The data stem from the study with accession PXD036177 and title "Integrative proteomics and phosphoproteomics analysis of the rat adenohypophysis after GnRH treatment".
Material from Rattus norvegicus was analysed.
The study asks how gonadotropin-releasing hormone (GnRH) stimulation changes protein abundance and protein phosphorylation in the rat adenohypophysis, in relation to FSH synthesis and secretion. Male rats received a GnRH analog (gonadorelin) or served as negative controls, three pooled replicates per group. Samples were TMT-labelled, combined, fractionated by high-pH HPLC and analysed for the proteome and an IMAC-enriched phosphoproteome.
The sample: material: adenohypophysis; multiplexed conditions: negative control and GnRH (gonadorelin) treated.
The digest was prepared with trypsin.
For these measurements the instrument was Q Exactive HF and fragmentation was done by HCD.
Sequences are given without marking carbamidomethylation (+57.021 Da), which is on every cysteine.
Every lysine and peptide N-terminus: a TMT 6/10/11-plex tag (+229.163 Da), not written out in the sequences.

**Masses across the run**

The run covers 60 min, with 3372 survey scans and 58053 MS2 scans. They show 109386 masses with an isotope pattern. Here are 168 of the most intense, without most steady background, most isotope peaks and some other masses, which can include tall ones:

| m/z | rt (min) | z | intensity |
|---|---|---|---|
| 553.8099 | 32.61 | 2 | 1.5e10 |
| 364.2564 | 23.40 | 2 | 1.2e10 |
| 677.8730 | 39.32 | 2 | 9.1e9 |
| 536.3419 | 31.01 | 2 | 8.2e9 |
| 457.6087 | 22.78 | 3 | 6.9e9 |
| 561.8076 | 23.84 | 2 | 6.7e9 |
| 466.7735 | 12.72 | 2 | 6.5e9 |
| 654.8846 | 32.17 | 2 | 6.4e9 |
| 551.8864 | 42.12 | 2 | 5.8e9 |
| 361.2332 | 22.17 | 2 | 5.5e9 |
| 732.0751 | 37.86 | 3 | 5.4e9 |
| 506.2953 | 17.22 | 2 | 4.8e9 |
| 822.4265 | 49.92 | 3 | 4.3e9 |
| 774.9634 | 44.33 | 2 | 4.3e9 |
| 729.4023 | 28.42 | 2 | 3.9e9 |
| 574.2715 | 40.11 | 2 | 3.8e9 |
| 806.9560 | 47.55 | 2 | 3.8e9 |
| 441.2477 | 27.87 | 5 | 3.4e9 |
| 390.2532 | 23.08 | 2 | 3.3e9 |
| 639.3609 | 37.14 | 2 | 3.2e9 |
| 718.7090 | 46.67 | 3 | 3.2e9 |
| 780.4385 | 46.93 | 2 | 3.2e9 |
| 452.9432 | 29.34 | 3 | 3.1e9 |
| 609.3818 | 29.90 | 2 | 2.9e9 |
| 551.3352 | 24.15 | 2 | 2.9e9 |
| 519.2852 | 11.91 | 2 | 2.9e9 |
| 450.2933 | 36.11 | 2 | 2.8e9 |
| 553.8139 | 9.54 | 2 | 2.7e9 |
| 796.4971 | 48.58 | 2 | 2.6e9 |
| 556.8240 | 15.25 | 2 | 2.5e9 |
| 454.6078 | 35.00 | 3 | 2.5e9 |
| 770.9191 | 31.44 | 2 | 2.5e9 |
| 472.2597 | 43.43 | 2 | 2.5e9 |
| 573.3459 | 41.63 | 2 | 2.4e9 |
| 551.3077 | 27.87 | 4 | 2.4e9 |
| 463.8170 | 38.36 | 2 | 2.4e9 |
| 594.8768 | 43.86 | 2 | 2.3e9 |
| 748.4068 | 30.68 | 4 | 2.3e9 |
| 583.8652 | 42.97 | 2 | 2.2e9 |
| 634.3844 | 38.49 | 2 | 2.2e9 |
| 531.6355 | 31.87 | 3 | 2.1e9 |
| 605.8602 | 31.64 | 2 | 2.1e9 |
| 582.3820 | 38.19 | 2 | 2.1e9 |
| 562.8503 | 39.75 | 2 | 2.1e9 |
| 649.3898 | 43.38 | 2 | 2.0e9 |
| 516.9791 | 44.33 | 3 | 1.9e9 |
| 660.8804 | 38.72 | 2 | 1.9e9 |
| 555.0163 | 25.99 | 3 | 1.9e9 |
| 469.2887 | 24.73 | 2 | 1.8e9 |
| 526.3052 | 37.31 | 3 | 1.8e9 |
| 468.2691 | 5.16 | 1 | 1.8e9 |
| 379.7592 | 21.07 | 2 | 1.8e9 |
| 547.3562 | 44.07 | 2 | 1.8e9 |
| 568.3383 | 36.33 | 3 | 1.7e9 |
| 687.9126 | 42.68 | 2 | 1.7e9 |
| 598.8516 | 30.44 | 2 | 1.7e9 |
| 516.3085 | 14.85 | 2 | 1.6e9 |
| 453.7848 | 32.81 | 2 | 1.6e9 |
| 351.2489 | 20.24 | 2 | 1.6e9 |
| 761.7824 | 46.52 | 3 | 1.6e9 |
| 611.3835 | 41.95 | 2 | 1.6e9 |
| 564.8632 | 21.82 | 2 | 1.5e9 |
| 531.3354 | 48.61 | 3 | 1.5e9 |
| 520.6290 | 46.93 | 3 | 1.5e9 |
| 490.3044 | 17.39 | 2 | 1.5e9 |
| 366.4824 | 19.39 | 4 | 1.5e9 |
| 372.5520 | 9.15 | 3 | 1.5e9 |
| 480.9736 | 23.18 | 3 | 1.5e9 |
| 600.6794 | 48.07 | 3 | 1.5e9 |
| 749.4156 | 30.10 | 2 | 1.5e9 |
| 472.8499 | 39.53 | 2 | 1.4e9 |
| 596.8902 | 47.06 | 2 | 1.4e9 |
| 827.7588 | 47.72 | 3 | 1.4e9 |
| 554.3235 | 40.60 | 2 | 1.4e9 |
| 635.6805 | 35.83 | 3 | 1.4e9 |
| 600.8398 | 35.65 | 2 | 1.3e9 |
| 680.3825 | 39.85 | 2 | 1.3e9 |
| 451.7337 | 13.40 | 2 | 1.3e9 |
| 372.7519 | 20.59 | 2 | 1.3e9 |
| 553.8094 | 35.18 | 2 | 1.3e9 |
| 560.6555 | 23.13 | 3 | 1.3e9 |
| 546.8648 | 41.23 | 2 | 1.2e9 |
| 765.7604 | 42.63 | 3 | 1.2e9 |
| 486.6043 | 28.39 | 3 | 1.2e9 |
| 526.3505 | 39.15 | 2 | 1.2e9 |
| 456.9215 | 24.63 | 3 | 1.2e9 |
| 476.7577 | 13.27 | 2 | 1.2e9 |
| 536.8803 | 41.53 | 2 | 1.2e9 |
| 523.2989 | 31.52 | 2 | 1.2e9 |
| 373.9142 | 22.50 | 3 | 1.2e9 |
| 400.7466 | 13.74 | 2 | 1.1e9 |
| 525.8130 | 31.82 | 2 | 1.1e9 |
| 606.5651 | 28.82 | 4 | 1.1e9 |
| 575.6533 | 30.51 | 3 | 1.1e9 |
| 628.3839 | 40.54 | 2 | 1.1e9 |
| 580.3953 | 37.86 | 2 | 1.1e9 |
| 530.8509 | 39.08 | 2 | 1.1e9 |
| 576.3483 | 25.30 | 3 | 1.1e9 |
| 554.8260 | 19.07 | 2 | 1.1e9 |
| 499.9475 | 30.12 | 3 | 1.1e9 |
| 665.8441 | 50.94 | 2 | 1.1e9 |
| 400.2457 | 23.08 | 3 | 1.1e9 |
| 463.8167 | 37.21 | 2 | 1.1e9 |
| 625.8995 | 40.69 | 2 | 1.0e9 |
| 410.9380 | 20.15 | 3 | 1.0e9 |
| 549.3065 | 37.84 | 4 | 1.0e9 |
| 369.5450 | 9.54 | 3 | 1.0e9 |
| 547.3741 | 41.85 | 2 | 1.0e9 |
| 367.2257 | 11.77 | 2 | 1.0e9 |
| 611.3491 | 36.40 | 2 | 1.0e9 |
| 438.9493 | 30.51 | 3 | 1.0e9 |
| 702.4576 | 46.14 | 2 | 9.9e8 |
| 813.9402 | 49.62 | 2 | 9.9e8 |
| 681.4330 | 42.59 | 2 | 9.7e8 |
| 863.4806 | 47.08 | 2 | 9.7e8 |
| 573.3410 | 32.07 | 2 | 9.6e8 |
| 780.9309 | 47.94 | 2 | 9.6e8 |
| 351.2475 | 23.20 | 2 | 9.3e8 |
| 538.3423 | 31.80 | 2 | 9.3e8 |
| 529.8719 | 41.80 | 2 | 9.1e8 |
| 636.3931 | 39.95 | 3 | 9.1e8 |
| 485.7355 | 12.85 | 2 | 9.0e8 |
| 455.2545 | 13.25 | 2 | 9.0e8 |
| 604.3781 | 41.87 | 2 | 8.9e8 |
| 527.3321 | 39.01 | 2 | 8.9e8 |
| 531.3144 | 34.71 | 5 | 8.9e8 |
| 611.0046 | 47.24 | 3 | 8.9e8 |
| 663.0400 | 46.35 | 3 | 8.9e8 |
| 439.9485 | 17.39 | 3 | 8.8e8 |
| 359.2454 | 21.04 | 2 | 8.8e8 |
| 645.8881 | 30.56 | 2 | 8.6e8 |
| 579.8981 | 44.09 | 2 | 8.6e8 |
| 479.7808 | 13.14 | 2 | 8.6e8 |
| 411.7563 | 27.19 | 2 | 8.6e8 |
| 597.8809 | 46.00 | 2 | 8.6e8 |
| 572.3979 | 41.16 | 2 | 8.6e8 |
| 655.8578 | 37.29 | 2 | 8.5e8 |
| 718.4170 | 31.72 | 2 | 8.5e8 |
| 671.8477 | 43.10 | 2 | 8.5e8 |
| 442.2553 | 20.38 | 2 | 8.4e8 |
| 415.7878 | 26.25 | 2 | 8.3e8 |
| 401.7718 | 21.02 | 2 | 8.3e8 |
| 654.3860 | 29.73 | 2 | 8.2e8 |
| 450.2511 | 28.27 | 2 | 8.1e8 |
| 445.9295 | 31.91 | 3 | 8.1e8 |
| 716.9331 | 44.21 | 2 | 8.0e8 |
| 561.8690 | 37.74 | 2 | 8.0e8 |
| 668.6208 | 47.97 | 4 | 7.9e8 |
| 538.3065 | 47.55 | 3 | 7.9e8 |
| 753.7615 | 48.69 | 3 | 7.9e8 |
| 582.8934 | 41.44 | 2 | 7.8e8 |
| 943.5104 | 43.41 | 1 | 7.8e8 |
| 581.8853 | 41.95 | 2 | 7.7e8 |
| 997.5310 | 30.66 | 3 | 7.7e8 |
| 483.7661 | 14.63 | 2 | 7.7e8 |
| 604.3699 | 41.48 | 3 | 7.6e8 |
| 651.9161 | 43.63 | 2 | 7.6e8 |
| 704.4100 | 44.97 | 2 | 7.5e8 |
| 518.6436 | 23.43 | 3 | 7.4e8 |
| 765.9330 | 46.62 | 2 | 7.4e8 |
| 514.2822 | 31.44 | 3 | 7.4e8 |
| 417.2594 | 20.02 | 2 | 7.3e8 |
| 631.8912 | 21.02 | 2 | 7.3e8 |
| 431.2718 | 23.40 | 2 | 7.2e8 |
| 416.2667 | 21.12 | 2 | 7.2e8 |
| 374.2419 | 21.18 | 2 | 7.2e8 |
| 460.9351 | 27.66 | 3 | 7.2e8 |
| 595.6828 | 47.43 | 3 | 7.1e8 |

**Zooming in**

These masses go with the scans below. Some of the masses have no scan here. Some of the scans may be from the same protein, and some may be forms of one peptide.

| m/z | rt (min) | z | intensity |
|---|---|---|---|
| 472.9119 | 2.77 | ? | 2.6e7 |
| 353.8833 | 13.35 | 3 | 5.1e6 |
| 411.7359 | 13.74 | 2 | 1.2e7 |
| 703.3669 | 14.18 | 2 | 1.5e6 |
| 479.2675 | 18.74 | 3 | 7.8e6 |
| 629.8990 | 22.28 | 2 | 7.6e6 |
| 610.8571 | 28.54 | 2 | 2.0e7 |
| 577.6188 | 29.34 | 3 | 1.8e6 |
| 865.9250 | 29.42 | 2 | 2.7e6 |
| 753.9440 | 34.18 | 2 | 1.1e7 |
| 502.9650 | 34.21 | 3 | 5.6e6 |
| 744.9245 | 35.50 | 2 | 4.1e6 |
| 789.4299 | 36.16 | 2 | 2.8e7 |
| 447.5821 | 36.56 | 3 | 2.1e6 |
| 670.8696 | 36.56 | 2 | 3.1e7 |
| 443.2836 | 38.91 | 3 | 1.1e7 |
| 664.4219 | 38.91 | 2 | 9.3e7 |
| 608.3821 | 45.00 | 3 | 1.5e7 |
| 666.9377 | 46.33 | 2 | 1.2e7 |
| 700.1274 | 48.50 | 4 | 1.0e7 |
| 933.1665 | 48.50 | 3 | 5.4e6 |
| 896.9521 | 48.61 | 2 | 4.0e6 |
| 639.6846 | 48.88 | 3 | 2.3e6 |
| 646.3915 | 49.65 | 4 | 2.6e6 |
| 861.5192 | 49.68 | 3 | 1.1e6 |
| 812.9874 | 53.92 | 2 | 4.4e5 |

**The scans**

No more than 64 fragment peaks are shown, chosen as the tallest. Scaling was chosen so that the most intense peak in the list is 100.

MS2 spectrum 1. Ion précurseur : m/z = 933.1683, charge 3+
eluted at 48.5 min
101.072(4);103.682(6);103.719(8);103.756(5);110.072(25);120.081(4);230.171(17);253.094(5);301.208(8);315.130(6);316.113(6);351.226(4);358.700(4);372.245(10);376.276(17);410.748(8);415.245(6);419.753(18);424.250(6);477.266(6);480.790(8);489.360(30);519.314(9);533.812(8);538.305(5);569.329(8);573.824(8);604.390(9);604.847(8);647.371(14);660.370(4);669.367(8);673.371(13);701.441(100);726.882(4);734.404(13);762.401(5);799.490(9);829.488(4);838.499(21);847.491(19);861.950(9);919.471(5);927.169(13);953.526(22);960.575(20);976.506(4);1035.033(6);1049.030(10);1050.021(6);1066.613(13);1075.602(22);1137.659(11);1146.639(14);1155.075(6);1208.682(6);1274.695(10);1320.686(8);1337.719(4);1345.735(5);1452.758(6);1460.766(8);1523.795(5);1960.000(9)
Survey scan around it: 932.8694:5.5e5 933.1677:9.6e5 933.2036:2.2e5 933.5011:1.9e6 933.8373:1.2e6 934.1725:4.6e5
Peak annotations:
y1 376.28
y2 489.36
y3 604.39
y4 701.44
y4++ 351.23
y5 838.50
y5++ 419.75
y6 953.53
y6++ 477.27
y7 1066.61
y7++ 533.81
y8 1137.66
y8++ 569.33
y9 1208.68
y9++ 604.85
y10 1337.72
y10++ 669.37
y11 1452.76
y11++ 726.88
y12 1523.80
y12++ 762.40
y14++ 861.95
y15++ 919.47
b1 301.21
b2 372.25
b3 519.31
b4 647.37
b5 734.40
b6 847.49
b7 960.58
b8 1075.60
b9 1146.64
b10 1274.70
b11 1345.74
b12 1460.77
b17 1960.00
b18++ 1049.03
b20++ 1155.08
y5-H2O++ 410.75
y10-H2O++ 660.37
b6-H2O 829.49
p-H2O+++ 927.17
internal-DH 253.09
internal-DAQ 315.13
internal-ADE 316.11
immonium Q 101.07
immonium H 110.07
immonium F 120.08
intact tag 230.17
Plausible peptides:
#1 AAFQSLLDAQADEAALDHPDLK | high
Source protein: COMM domain-containing protein 3 (Commd3, Q6P9U3)

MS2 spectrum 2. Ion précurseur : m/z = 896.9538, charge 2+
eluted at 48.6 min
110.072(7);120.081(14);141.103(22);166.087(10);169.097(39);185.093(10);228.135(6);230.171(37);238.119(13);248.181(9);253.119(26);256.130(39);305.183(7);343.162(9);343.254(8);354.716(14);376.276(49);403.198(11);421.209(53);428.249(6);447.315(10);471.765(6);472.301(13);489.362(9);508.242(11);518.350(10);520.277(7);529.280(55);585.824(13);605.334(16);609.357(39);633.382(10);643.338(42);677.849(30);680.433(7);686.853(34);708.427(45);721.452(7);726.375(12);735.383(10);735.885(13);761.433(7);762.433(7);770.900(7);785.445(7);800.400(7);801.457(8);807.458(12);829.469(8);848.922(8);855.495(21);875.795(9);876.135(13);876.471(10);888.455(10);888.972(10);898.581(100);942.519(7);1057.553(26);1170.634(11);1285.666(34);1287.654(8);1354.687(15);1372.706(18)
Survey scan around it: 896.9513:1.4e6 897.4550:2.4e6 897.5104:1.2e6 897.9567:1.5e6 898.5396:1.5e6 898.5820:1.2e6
Peak annotations:
y1 166.09
y2 253.12
y4 421.21
y5 508.24
b1 343.25
b2 472.30
b3 609.36
b4 708.43
b5 855.50
b6 942.52
b7 1057.55
b7++ 529.28
b8 1170.63
b8++ 585.82
b9 1285.67
b9++ 643.34
b10 1372.71
b10++ 686.85
b11++ 735.38
b12++ 770.90
y4-H2O 403.20
b7-H2O++ 520.28
b10-H2O 1354.69
b10-H2O++ 677.85
b11-H2O++ 726.38
a4 680.43
internal-PA-CO 141.10
internal-PA 169.10
internal-SP 185.09
internal-SPA-H2O 238.12
internal-SPA 256.13
internal-SPAS 343.16
immonium H 110.07
immonium F 120.08
intact tag 230.17
b11++ isotope 735.89
Plausible peptides:
#1 IEHVFSDLDSPASF | high
Source protein: Corticosteroid-binding globulin (Serpina6, P31211)

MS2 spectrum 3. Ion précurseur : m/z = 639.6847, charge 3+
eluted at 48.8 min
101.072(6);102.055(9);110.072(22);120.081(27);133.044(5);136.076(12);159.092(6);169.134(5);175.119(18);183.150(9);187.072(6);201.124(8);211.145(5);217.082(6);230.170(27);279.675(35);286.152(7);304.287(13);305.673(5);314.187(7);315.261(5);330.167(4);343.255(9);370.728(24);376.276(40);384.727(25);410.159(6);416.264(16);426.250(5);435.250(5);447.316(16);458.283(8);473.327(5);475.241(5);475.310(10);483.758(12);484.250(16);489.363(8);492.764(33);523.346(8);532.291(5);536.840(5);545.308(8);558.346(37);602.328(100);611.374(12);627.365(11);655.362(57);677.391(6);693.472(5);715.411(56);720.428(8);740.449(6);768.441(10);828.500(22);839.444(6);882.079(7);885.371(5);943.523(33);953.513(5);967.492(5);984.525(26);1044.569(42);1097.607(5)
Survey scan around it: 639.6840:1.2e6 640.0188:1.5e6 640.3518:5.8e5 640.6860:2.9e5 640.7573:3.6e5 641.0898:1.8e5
Peak annotations:
y1 376.28
b1 343.26
b5 740.45
b5++ 370.73
b6++ 435.25
b7 984.53
b7++ 492.76
b8 1097.61
b6-H2O++ 426.25
b7-NH3 967.49
b7-H2O++ 483.76
b7-NH3++ 484.25
a1 315.26
immonium E 102.06
intact tag 230.17
Plausible peptides:
#1 LPRGSEDLADEEK | low
Source protein: RCG31229 (Tmem278, A6IUS3), if the peptide is right

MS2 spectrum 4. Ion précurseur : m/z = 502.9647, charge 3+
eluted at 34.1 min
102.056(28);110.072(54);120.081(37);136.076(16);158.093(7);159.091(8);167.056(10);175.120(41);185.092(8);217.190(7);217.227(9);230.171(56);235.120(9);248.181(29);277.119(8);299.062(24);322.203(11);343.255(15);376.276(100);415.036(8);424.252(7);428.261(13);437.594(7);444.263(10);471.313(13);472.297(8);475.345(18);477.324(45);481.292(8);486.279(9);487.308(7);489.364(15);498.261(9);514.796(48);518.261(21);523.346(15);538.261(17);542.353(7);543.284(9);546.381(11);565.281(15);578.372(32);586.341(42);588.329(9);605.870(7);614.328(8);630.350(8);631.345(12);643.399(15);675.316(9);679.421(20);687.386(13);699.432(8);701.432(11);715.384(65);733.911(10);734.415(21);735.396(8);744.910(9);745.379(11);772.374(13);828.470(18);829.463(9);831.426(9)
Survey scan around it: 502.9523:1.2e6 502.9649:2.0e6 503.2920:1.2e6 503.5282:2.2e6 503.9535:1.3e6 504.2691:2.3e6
Peak annotations:
y1 376.28
y2 477.32
y3 578.37
y4 679.42
b1 343.26
b2 471.31
b3 586.34
b4 715.38
b5 828.47
a4 687.39
immonium E 102.06
intact tag 230.17
Plausible peptides:
#1 LQDELTTTK | high
Source protein: Protein phosphatase 1 regulatory subunit 21 (Ppp1r21, F1LYZ8)

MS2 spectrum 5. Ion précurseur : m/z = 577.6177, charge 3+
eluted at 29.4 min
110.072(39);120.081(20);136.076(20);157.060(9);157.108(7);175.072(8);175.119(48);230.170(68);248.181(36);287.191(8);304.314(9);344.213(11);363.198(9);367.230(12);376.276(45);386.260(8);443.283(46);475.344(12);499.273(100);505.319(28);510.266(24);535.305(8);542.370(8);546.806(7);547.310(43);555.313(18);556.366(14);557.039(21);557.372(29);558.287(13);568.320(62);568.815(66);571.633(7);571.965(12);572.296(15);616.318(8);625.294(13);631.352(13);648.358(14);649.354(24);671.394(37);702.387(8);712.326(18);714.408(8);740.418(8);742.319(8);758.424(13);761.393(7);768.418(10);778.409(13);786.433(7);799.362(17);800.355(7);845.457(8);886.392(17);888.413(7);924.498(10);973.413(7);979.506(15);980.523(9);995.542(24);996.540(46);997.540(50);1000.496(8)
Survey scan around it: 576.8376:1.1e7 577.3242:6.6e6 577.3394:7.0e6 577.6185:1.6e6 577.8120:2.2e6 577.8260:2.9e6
Peak annotations:
y1 175.12
y3 363.20
y4 510.27
y5 625.29
y6 712.33
y7 799.36
y8 886.39
y9 973.41
b1 344.21
b2 443.28
b3 556.37
b4 671.39
b5 758.42
b6 845.46
y1-H2O 157.11
b5-H2O 740.42
immonium F 120.08
intact tag 230.17
Plausible peptides:
#1 NVLDSSSSSDFTSR | high
Source protein: Calmodulin-regulated spectrin-associated protein 2 (Camsap2, D4AEC2)

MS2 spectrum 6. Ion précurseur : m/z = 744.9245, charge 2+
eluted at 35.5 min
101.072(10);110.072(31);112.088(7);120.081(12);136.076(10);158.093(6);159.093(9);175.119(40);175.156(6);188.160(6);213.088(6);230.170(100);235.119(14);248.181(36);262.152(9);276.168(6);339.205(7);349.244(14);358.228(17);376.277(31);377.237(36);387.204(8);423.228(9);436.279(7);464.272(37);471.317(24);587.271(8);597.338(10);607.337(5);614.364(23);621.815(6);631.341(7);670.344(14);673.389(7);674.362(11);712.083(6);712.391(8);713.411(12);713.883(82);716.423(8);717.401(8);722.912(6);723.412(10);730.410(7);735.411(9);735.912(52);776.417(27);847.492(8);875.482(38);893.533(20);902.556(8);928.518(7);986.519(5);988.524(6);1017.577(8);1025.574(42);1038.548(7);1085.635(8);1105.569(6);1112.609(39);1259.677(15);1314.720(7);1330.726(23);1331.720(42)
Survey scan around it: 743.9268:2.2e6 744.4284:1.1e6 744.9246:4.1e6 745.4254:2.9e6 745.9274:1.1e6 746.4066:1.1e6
Peak annotations:
y1 175.12
y2 276.17
y5 614.36
y8 928.52
y9 1025.57
y10 1112.61
b1 377.24
b2 464.27
b5 776.42
b6 875.48
b8 1085.64
b10 1314.72
y1-NH3 158.09
y3-NH3 387.20
y5-NH3 597.34
a1 349.24
a2 436.28
a6 847.49
p-H2O++ 735.91
internal-PIQ 339.21
immonium Q 101.07
immonium R-NH3 112.09
immonium F 120.08
intact tag 230.17
Plausible peptides:
#1 FSPSQVPIQTR | high
Source protein: Calmodulin-regulated spectrin-associated protein 2 (Camsap2, D4AEC2)

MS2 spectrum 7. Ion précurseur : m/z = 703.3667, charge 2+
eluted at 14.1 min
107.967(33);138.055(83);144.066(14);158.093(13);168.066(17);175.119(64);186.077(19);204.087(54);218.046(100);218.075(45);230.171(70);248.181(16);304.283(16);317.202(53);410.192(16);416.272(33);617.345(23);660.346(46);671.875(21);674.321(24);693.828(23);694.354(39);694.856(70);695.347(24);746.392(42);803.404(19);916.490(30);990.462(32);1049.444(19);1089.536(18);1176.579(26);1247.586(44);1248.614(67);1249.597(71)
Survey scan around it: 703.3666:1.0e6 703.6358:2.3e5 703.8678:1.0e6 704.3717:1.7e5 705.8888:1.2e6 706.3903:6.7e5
Peak annotations:
y1 175.12
y6 660.35
y9 990.46
y10 1089.54
b1 317.20
b2 416.27
b4 617.35
b5 746.39
b6 803.40
b7 916.49
y1-NH3 158.09
p-H2O++ 694.35
p-NH3++ 694.86
intact tag 230.17
Plausible peptides:
#1 SVSNEGLNNSR | high
Source protein: Calmodulin-regulated spectrin-associated protein 2 (Camsap2, D4AEC2)

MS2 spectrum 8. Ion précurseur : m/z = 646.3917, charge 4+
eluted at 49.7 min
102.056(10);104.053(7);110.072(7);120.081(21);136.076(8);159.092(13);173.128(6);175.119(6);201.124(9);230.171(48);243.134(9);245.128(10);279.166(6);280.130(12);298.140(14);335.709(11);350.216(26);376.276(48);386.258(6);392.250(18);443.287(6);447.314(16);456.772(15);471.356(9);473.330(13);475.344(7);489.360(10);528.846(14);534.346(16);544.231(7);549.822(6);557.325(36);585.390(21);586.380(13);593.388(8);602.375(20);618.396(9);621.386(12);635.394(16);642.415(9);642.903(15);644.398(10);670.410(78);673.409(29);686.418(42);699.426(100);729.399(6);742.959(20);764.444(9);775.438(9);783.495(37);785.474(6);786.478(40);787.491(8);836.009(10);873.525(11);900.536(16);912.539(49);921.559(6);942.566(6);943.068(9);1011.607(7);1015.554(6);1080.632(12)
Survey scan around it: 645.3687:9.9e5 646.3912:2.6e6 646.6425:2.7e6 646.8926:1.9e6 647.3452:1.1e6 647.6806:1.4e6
Peak annotations:
y1 376.28
y3 602.38
y4 699.43
y4++ 350.22
y5++ 528.85
y6++ 585.39
y7++ 642.90
y8++ 686.42
y9++ 742.96
y10++ 786.48
y11++ 836.01
y12++ 900.54
b2 443.29
b3 557.33
b4 670.41
b5 783.50
b6 912.54
b7 1011.61
b13++ 942.57
b8-H2O 1080.63
a4 642.42
internal-SL-CO 173.13
internal-SL 201.12
internal-IE 243.13
internal-DLK 586.38
internal-SDLK 673.41
immonium E 102.06
intact tag 230.17
b13++ isotope 943.07
Plausible peptides:
#1 NVNLIEVSLSDLKPPEK | high
Source protein: Calmodulin-regulated spectrin-associated protein 2 (Camsap2, D4AEC2)

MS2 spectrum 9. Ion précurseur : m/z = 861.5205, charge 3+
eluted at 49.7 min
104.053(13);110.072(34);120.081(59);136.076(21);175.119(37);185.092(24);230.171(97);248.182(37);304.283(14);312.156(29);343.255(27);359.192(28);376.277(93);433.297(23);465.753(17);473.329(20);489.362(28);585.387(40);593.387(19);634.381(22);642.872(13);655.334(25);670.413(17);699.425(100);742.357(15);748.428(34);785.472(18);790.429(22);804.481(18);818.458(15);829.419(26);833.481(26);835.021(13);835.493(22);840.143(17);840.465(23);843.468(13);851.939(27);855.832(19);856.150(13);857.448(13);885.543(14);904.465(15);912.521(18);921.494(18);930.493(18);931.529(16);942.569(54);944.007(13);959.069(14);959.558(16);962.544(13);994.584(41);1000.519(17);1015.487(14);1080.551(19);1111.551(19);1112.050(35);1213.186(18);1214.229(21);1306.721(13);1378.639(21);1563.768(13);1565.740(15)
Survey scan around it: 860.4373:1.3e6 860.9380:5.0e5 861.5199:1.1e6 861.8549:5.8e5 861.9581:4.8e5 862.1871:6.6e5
The same neutral mass as scan 8, at another charge and at about the same time. Shared peaks include scan 8's b4, b13++, y1, y4 and y6++.
Peak annotations:
y1 376.28
y4 699.43
y6++ 585.39
b4 670.41
b13++ 942.57
y7-NH3++ 634.38
b7-NH3 994.58
p-NH3+++ 855.83
intact tag 230.17
Plausible peptides:
#1 NVNLIEVSLSDLKPPEK | fairly high
Source protein: Calmodulin-regulated spectrin-associated protein 2 (Camsap2, D4AEC2)

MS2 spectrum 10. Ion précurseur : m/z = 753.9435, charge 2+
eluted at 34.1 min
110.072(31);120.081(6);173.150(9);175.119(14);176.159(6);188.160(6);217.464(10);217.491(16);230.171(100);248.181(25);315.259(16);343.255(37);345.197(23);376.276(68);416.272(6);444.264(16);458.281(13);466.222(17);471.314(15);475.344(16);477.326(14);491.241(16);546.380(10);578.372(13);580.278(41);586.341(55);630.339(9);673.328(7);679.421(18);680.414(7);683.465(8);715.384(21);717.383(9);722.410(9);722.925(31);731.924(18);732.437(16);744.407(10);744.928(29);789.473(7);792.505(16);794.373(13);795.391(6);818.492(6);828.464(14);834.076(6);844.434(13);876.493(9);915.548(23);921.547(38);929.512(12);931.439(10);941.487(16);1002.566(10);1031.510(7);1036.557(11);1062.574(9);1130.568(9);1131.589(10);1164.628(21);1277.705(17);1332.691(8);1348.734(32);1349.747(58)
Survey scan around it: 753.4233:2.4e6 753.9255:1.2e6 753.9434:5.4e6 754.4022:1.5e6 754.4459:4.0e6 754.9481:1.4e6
The same neutral mass as scan 4, at another charge and at about the same time. The peaks in common include that scan's b2, b3, b4, b5, y1, y2, y3 and y4.
Peak annotations:
y1 376.28
y2 477.33
y3 578.37
y4 679.42
y5 792.51
y6 921.55
y8 1164.63
b1 343.26
b2 471.31
b3 586.34
b4 715.38
b5 828.46
b6 929.51
a1 315.26
intact tag 230.17
Plausible peptides:
#1 LQDELTTTK | high
Source protein: Protein phosphatase 1 regulatory subunit 21 (Ppp1r21, F1LYZ8)
Probably mixed in: DVWSNEAVK, 2+, precursor 753.42. Ions: b2 444.26, y2 475.34, y3 546.38, b4 717.38, y5 789.47, y7 1062.57, b8 1130.57

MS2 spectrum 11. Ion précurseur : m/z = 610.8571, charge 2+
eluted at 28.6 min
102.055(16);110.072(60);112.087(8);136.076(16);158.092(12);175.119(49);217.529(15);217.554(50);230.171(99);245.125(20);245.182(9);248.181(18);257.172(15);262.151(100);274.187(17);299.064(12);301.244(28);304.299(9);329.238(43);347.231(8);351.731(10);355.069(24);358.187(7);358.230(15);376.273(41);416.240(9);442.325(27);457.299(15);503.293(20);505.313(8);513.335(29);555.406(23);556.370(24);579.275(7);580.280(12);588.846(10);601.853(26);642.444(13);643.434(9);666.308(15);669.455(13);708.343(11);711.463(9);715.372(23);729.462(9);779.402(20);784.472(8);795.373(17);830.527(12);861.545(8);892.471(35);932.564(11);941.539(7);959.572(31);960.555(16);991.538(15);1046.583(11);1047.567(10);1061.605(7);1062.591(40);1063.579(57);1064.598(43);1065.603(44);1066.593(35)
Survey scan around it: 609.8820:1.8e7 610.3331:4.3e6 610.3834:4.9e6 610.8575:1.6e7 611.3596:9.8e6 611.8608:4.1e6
Peak annotations:
y1 175.12
y2 262.15
y5 579.28
y6 666.31
y7 779.40
y8 892.47
b1 329.24
b2 442.33
b3 555.41
b4 642.44
b5 729.46
b6 830.53
b7 959.57
b8 1046.58
y1-NH3 158.09
y2-NH3 245.13
b5-H2O 711.46
b7-H2O 941.54
a1 301.24
p-H2O++ 601.85
immonium E 102.06
immonium R-NH3 112.09
intact tag 230.17
Plausible peptides:
#1 VLLSSTESR | high
Source protein: Protein phosphatase 1 regulatory subunit 21 (Ppp1r21, F1LYZ8)
Probably mixed in: QVVIDNTNPDIQSR, 3+, precursor 610.00. Ions: b2 457.30, y4 503.29, b3 556.37, b4 669.46, y6 715.37

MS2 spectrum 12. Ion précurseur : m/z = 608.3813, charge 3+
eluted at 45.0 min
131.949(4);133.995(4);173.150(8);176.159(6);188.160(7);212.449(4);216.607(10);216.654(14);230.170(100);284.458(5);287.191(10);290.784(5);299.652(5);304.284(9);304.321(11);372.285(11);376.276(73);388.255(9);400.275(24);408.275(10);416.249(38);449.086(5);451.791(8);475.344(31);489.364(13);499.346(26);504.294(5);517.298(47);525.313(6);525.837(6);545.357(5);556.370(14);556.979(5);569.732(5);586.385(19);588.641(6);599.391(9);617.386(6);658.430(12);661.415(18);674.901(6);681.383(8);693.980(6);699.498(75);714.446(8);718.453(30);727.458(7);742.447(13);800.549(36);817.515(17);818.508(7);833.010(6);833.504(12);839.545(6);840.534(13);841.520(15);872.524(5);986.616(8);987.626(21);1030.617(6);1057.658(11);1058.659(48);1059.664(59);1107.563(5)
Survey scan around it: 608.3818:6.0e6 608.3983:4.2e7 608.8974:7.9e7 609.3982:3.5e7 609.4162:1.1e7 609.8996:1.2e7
Peak annotations:
y1 376.28
y2 475.34
y4 661.42
b3++ 408.28
b4++ 451.79
b7++ 617.39
b8++ 674.90
intact tag 230.17
Plausible peptides:
#1 LKDSFLADVK | high
Source protein: Corticosteroid-binding globulin (Serpina6, P31211)

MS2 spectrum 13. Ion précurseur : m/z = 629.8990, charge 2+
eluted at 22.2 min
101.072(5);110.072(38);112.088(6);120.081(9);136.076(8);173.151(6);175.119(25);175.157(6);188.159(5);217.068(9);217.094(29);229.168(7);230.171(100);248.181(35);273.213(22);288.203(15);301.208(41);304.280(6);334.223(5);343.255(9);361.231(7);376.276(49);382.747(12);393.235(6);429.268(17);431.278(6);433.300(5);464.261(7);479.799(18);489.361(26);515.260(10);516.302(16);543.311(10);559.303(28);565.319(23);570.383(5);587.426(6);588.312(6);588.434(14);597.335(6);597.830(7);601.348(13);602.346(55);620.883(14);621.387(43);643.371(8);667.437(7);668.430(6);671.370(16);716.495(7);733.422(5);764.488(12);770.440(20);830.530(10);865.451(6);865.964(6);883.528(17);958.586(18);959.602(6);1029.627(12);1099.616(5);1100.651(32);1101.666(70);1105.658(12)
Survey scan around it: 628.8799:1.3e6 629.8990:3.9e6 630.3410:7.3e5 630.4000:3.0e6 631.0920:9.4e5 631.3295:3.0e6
Peak annotations:
y1 376.28
y2 489.36
y3 588.43
y4 716.50
y5 830.53
y6 958.59
y6++ 479.80
b1 301.21
b2 429.27
b3 543.31
b4 671.37
b5 770.44
b6 883.53
a1 273.21
a4 643.37
p-NH3++ 621.39
immonium Q 101.07
intact tag 230.17
Plausible peptides:
#1 AQNQVLK | high
Source protein: Protein phosphatase 1 regulatory subunit 21 (Ppp1r21, F1LYZ8)

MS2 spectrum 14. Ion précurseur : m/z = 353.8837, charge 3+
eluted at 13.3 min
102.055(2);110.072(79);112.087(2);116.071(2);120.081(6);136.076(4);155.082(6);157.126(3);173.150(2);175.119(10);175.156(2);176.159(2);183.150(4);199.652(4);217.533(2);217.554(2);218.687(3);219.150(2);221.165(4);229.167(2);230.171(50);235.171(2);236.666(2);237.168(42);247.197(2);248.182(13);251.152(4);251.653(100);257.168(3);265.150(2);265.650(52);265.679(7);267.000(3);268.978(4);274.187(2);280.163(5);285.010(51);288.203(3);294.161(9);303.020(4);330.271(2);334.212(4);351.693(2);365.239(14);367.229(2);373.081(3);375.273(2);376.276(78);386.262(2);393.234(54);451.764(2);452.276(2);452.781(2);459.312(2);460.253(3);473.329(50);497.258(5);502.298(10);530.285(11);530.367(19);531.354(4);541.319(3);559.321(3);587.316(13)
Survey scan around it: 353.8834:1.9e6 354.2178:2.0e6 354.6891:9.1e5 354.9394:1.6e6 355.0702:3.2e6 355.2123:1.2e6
Peak annotations: none
Plausible peptides: no reliable match

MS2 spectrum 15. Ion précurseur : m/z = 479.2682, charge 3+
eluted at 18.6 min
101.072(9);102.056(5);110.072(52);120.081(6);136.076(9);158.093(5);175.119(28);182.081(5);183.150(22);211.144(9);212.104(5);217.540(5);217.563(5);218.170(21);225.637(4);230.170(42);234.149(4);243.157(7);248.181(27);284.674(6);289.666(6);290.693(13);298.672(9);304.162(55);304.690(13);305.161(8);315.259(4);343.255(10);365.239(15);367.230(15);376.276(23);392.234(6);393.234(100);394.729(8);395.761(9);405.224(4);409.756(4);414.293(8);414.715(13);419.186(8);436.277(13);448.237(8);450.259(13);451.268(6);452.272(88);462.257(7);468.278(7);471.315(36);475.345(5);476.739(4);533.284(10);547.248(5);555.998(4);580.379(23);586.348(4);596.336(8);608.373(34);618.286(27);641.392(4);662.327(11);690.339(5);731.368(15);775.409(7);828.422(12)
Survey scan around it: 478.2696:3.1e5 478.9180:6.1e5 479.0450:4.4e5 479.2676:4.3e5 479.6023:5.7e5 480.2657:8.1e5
Peak annotations:
y1 175.12
y2 304.16
y3 419.19
y4 547.25
y5 618.29
y6 731.37
y7 828.42
y7++ 414.72
b1 343.26
b2 414.29
b3 471.32
b4 608.37
b4++ 304.69
b6++ 409.76
y1-NH3 158.09
b7-H2O++ 436.28
a1 315.26
a4 580.38
internal-GHPL 405.22
immonium Q 101.07
immonium E 102.06
immonium H 110.07
intact tag 230.17
Plausible peptides:
#1 IAGHPLAQN(+0.98)ER | high
Source protein: RCG36369, isoform CRA_b (rCG_36369, A6IQ98)

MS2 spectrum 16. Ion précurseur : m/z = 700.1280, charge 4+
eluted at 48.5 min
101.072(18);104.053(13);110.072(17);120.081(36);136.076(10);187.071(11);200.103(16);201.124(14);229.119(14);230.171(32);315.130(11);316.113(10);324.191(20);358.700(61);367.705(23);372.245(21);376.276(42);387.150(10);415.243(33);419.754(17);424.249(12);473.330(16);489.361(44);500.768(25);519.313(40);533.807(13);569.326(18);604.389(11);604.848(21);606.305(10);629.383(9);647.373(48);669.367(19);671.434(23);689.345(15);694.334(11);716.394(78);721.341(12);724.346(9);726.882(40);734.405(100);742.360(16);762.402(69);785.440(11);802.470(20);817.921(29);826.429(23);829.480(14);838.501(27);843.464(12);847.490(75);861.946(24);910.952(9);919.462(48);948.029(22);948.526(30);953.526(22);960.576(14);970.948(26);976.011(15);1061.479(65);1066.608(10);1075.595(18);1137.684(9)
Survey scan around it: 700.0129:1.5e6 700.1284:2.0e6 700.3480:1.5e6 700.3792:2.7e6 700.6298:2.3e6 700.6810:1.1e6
Same neutral mass as scan 1, at another charge and at about the same time. Shared peaks include scan 1's y7++, y8++, y9++, y10++, y11++, y12++, y14++ and y15++.
Peak annotations:
y1 376.28
y2 489.36
y3 604.39
y5 838.50
y5++ 419.75
y6 953.53
y7 1066.61
y7++ 533.81
y8++ 569.33
y9++ 604.85
y10++ 669.37
y11++ 726.88
y12++ 762.40
y13++ 826.43
y14++ 861.95
y15++ 919.46
y16++ 976.01
b2 372.25
b3 519.31
b4 647.37
b5 734.41
b6 847.49
b7 960.58
b8 1075.60
y13-NH3++ 817.92
y15-NH3++ 910.95
b5-H2O 716.39
b6-H2O 829.48
internal-DA 187.07
internal-AQ 200.10
internal-SL 201.12
internal-LD 229.12
internal-DAQ 315.13
internal-ADE 316.11
internal-ADEA 387.15
immonium Q 101.07
immonium H 110.07
immonium F 120.08
intact tag 230.17
Plausible peptides:
#1 AAFQSLLDAQADEAALDHPDLK | high
Source protein: COMM domain-containing protein 3 (Commd3, Q6P9U3)

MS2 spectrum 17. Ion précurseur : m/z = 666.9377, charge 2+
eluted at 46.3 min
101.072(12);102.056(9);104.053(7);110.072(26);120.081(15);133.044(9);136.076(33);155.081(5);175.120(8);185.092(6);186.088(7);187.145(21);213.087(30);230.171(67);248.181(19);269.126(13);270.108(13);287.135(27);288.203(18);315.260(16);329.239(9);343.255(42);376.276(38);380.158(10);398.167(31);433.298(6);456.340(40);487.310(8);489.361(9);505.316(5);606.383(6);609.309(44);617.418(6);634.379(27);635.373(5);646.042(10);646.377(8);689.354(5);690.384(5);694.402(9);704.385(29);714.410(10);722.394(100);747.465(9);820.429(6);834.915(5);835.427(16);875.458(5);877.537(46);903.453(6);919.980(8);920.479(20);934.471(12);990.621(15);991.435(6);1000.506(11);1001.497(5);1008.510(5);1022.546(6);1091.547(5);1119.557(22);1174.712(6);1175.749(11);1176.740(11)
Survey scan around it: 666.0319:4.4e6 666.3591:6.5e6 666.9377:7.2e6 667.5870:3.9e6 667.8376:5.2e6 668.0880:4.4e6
Peak annotations:
y1 376.28
y2 489.36
y3 617.42
y5 877.54
y6 990.62
b1 343.26
b2 456.34
a1 315.26
immonium Q 101.07
immonium Y 136.08
intact tag 230.17
Plausible peptides:
#1 ILPYQLK | fairly high
Source protein: Protein phosphatase 1 regulatory subunit 21 (Ppp1r21, F1LYZ8)

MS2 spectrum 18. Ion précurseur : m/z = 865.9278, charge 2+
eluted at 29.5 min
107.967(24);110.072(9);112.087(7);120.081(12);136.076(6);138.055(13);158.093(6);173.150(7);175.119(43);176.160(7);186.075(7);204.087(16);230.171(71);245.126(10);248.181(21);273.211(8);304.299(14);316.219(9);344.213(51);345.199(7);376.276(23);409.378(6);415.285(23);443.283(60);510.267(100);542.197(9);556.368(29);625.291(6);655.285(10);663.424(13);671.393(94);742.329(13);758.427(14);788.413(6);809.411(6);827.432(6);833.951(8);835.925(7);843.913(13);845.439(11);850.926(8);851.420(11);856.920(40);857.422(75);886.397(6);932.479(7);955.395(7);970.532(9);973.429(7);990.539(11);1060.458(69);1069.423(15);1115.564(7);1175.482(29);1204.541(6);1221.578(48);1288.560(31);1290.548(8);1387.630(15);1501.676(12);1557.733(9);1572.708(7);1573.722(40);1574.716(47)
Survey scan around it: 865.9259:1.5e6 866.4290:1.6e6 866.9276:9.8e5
Same neutral mass as scan 5, at another charge and at about the same time. Shared peaks include that scan's b3, b4, b5, y1, y4, y5, y8 and y9.
Peak annotations:
y1 175.12
y4 510.27
y5 625.29
y8 886.40
y9 973.43
y10 1060.46
y11 1175.48
y12 1288.56
y13 1387.63
b1 344.21
b2 443.28
b3 556.37
b4 671.39
b5 758.43
b7 932.48
b10 1221.58
y1-NH3 158.09
y2-NH3 245.13
b6-H2O 827.43
b10-NH3 1204.54
a1 316.22
a2 415.29
p-H2O++ 856.92
p-NH3++ 857.42
immonium R-NH3 112.09
immonium F 120.08
intact tag 230.17
Plausible peptides:
#1 NVLDSSSSSDFTSR | high
Source protein: Calmodulin-regulated spectrin-associated protein 2 (Camsap2, D4AEC2)

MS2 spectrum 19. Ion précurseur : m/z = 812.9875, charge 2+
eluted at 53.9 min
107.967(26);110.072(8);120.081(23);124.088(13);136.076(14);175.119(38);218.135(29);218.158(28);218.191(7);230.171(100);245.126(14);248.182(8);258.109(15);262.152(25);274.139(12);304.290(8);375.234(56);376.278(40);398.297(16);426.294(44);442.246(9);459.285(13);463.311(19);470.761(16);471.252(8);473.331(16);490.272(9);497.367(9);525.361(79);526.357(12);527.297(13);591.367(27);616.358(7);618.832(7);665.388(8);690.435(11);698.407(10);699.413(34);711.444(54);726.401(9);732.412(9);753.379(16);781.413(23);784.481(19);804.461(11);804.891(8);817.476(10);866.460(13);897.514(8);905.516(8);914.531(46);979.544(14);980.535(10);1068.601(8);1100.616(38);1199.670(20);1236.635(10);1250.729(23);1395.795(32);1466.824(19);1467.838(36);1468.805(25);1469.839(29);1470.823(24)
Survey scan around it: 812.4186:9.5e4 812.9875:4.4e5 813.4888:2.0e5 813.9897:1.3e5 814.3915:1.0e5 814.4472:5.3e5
Peak annotations:
y1 175.12
y2 262.15
y3 375.23
y7 817.48
y8 914.53
y9 1100.62
y10 1199.67
b2 426.29
b3 525.36
b4 711.44
b9 1250.73
y2-NH3 245.13
y6-H2O 698.41
y6-NH3 699.41
y8-NH3 897.51
a2 398.30
a3 497.37
p-NH3++ 804.46
intact tag 230.17
Plausible peptides:
#1 PVVWPTLLDLSR | high
Source protein: EMSY transcriptional repressor, BRCA2 interacting (Emsy, A0A8I6ATJ6)

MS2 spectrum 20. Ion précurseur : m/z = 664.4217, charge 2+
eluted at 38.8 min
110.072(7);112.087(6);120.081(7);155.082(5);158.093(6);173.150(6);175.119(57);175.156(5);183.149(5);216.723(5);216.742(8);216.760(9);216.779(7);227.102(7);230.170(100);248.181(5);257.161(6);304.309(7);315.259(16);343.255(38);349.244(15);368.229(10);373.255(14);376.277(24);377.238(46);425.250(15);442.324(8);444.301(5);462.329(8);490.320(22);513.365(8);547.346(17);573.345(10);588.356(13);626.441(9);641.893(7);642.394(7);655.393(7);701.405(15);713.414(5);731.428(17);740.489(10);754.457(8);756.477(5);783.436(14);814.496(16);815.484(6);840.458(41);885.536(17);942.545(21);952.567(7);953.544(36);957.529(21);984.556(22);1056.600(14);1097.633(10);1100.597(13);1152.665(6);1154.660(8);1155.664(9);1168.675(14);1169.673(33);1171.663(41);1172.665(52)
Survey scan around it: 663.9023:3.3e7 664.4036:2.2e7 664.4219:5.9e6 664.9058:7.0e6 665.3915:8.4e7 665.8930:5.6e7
Peak annotations:
y1 376.28
y3 588.36
y5 815.48
b1 343.26
b2 442.32
b3 513.37
b4 626.44
b5 740.49
b7 952.57
a1 315.26
intact tag 230.17
Plausible peptides:
#1 LVALNPDK | fairly high
Source protein: Corticosteroid-binding globulin (Serpina6, P31211)
Probably mixed in: FIGPSPEVVR, 2+, precursor 665.39. Ions: y1 175.12, y3 373.26, b3 547.35, b5 731.43, y7 783.44, y8 840.46, y9 953.54, b7 957.53, b8 1056.60, b9 1155.66

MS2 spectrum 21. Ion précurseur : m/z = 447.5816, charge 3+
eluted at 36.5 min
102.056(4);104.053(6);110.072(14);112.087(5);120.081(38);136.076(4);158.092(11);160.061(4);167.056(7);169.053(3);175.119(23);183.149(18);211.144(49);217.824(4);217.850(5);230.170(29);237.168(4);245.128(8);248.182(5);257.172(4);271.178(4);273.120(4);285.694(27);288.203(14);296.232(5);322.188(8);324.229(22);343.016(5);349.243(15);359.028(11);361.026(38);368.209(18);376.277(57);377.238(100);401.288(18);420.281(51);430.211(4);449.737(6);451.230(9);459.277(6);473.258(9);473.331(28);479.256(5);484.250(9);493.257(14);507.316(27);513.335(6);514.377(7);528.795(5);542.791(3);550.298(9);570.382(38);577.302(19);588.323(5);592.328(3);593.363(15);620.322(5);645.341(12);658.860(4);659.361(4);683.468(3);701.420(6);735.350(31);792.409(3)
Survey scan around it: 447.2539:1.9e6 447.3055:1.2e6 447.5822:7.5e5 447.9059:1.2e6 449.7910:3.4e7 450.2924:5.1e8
Peak annotations:
y1 376.28
y2 507.32
b3 473.26
b4 620.32
b5 735.35
a4 592.33
immonium E 102.06
immonium M 104.05
immonium F 120.08
intact tag 230.17
Plausible peptides:
#1 GEGFDVMK | high
Source protein: Developmentally-regulated GTP-binding protein 2 (Drg2, A6HF46)

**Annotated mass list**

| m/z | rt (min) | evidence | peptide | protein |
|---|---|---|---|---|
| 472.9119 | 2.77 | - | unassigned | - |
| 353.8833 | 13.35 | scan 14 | unassigned | - |
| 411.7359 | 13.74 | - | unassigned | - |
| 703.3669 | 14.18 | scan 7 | SVSNEGLNNSR | Camsap2 |
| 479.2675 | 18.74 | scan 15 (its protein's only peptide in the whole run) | IAGHPLAQN(+0.98)ER | RCG36369, isoform CRA_b (A6IQ98) (rests on one peptide) |
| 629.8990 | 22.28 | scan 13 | AQNQVLK | Ppp1r21 |
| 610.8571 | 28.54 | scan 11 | VLLSSTESR | Ppp1r21 |
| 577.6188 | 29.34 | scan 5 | NVLDSSSSSDFTSR | Camsap2 |
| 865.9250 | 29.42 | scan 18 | NVLDSSSSSDFTSR | Camsap2 |
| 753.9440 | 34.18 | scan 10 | LQDELTTTK | Ppp1r21 |
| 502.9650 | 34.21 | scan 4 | LQDELTTTK | Ppp1r21 |
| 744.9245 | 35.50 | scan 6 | FSPSQVPIQTR | Camsap2 |
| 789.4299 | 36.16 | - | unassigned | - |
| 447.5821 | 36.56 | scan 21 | GEGFDVMK | Drg2 |
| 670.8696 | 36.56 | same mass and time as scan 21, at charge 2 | GEGFDVMK | Drg2 |
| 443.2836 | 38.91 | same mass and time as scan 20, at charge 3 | LVALNPDK | Serpina6 |
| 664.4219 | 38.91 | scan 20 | LVALNPDK | Serpina6 |
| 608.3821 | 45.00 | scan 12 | LKDSFLADVK | Serpina6 |
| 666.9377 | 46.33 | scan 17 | ILPYQLK | Ppp1r21 |
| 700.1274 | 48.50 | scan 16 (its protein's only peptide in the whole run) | AAFQSLLDAQADEAALDHPDLK | Commd3 (rests on one peptide) |
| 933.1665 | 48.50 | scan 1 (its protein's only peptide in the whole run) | AAFQSLLDAQADEAALDHPDLK | Commd3 (rests on one peptide) |
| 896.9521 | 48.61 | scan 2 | IEHVFSDLDSPASF | Serpina6 |
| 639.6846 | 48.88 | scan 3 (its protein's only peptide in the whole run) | LPRGSEDLADEEK (uncertain) | Tmem278, if the peptide is right (rests on one peptide) |
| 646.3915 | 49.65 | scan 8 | NVNLIEVSLSDLKPPEK | Camsap2 |
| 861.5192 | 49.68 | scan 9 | NVNLIEVSLSDLKPPEK | Camsap2 |
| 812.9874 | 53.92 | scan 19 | PVVWPTLLDLSR | Emsy |

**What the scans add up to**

- Scans 2, 12 and 20: 3 peptides of Corticosteroid-binding globulin (Serpina6, P31211). These scans cover residues 49-56, 131-140 and 174-187 of its 396 residues.
- Scans 4, 10, 11, 13 and 17: 4 peptides of Protein phosphatase 1 regulatory subunit 21 (Ppp1r21, F1LYZ8). These scans cover residues 22-28, 356-362, 550-558 and 727-735 of its 780 residues.
- Scans 5, 6, 7, 8, 9 and 18: 4 peptides of Calmodulin-regulated spectrin-associated protein 2 (Camsap2, D4AEC2). These scans cover residues 370-383, 448-458, 1000-1010 and 1101-1117 of its 1470 residues.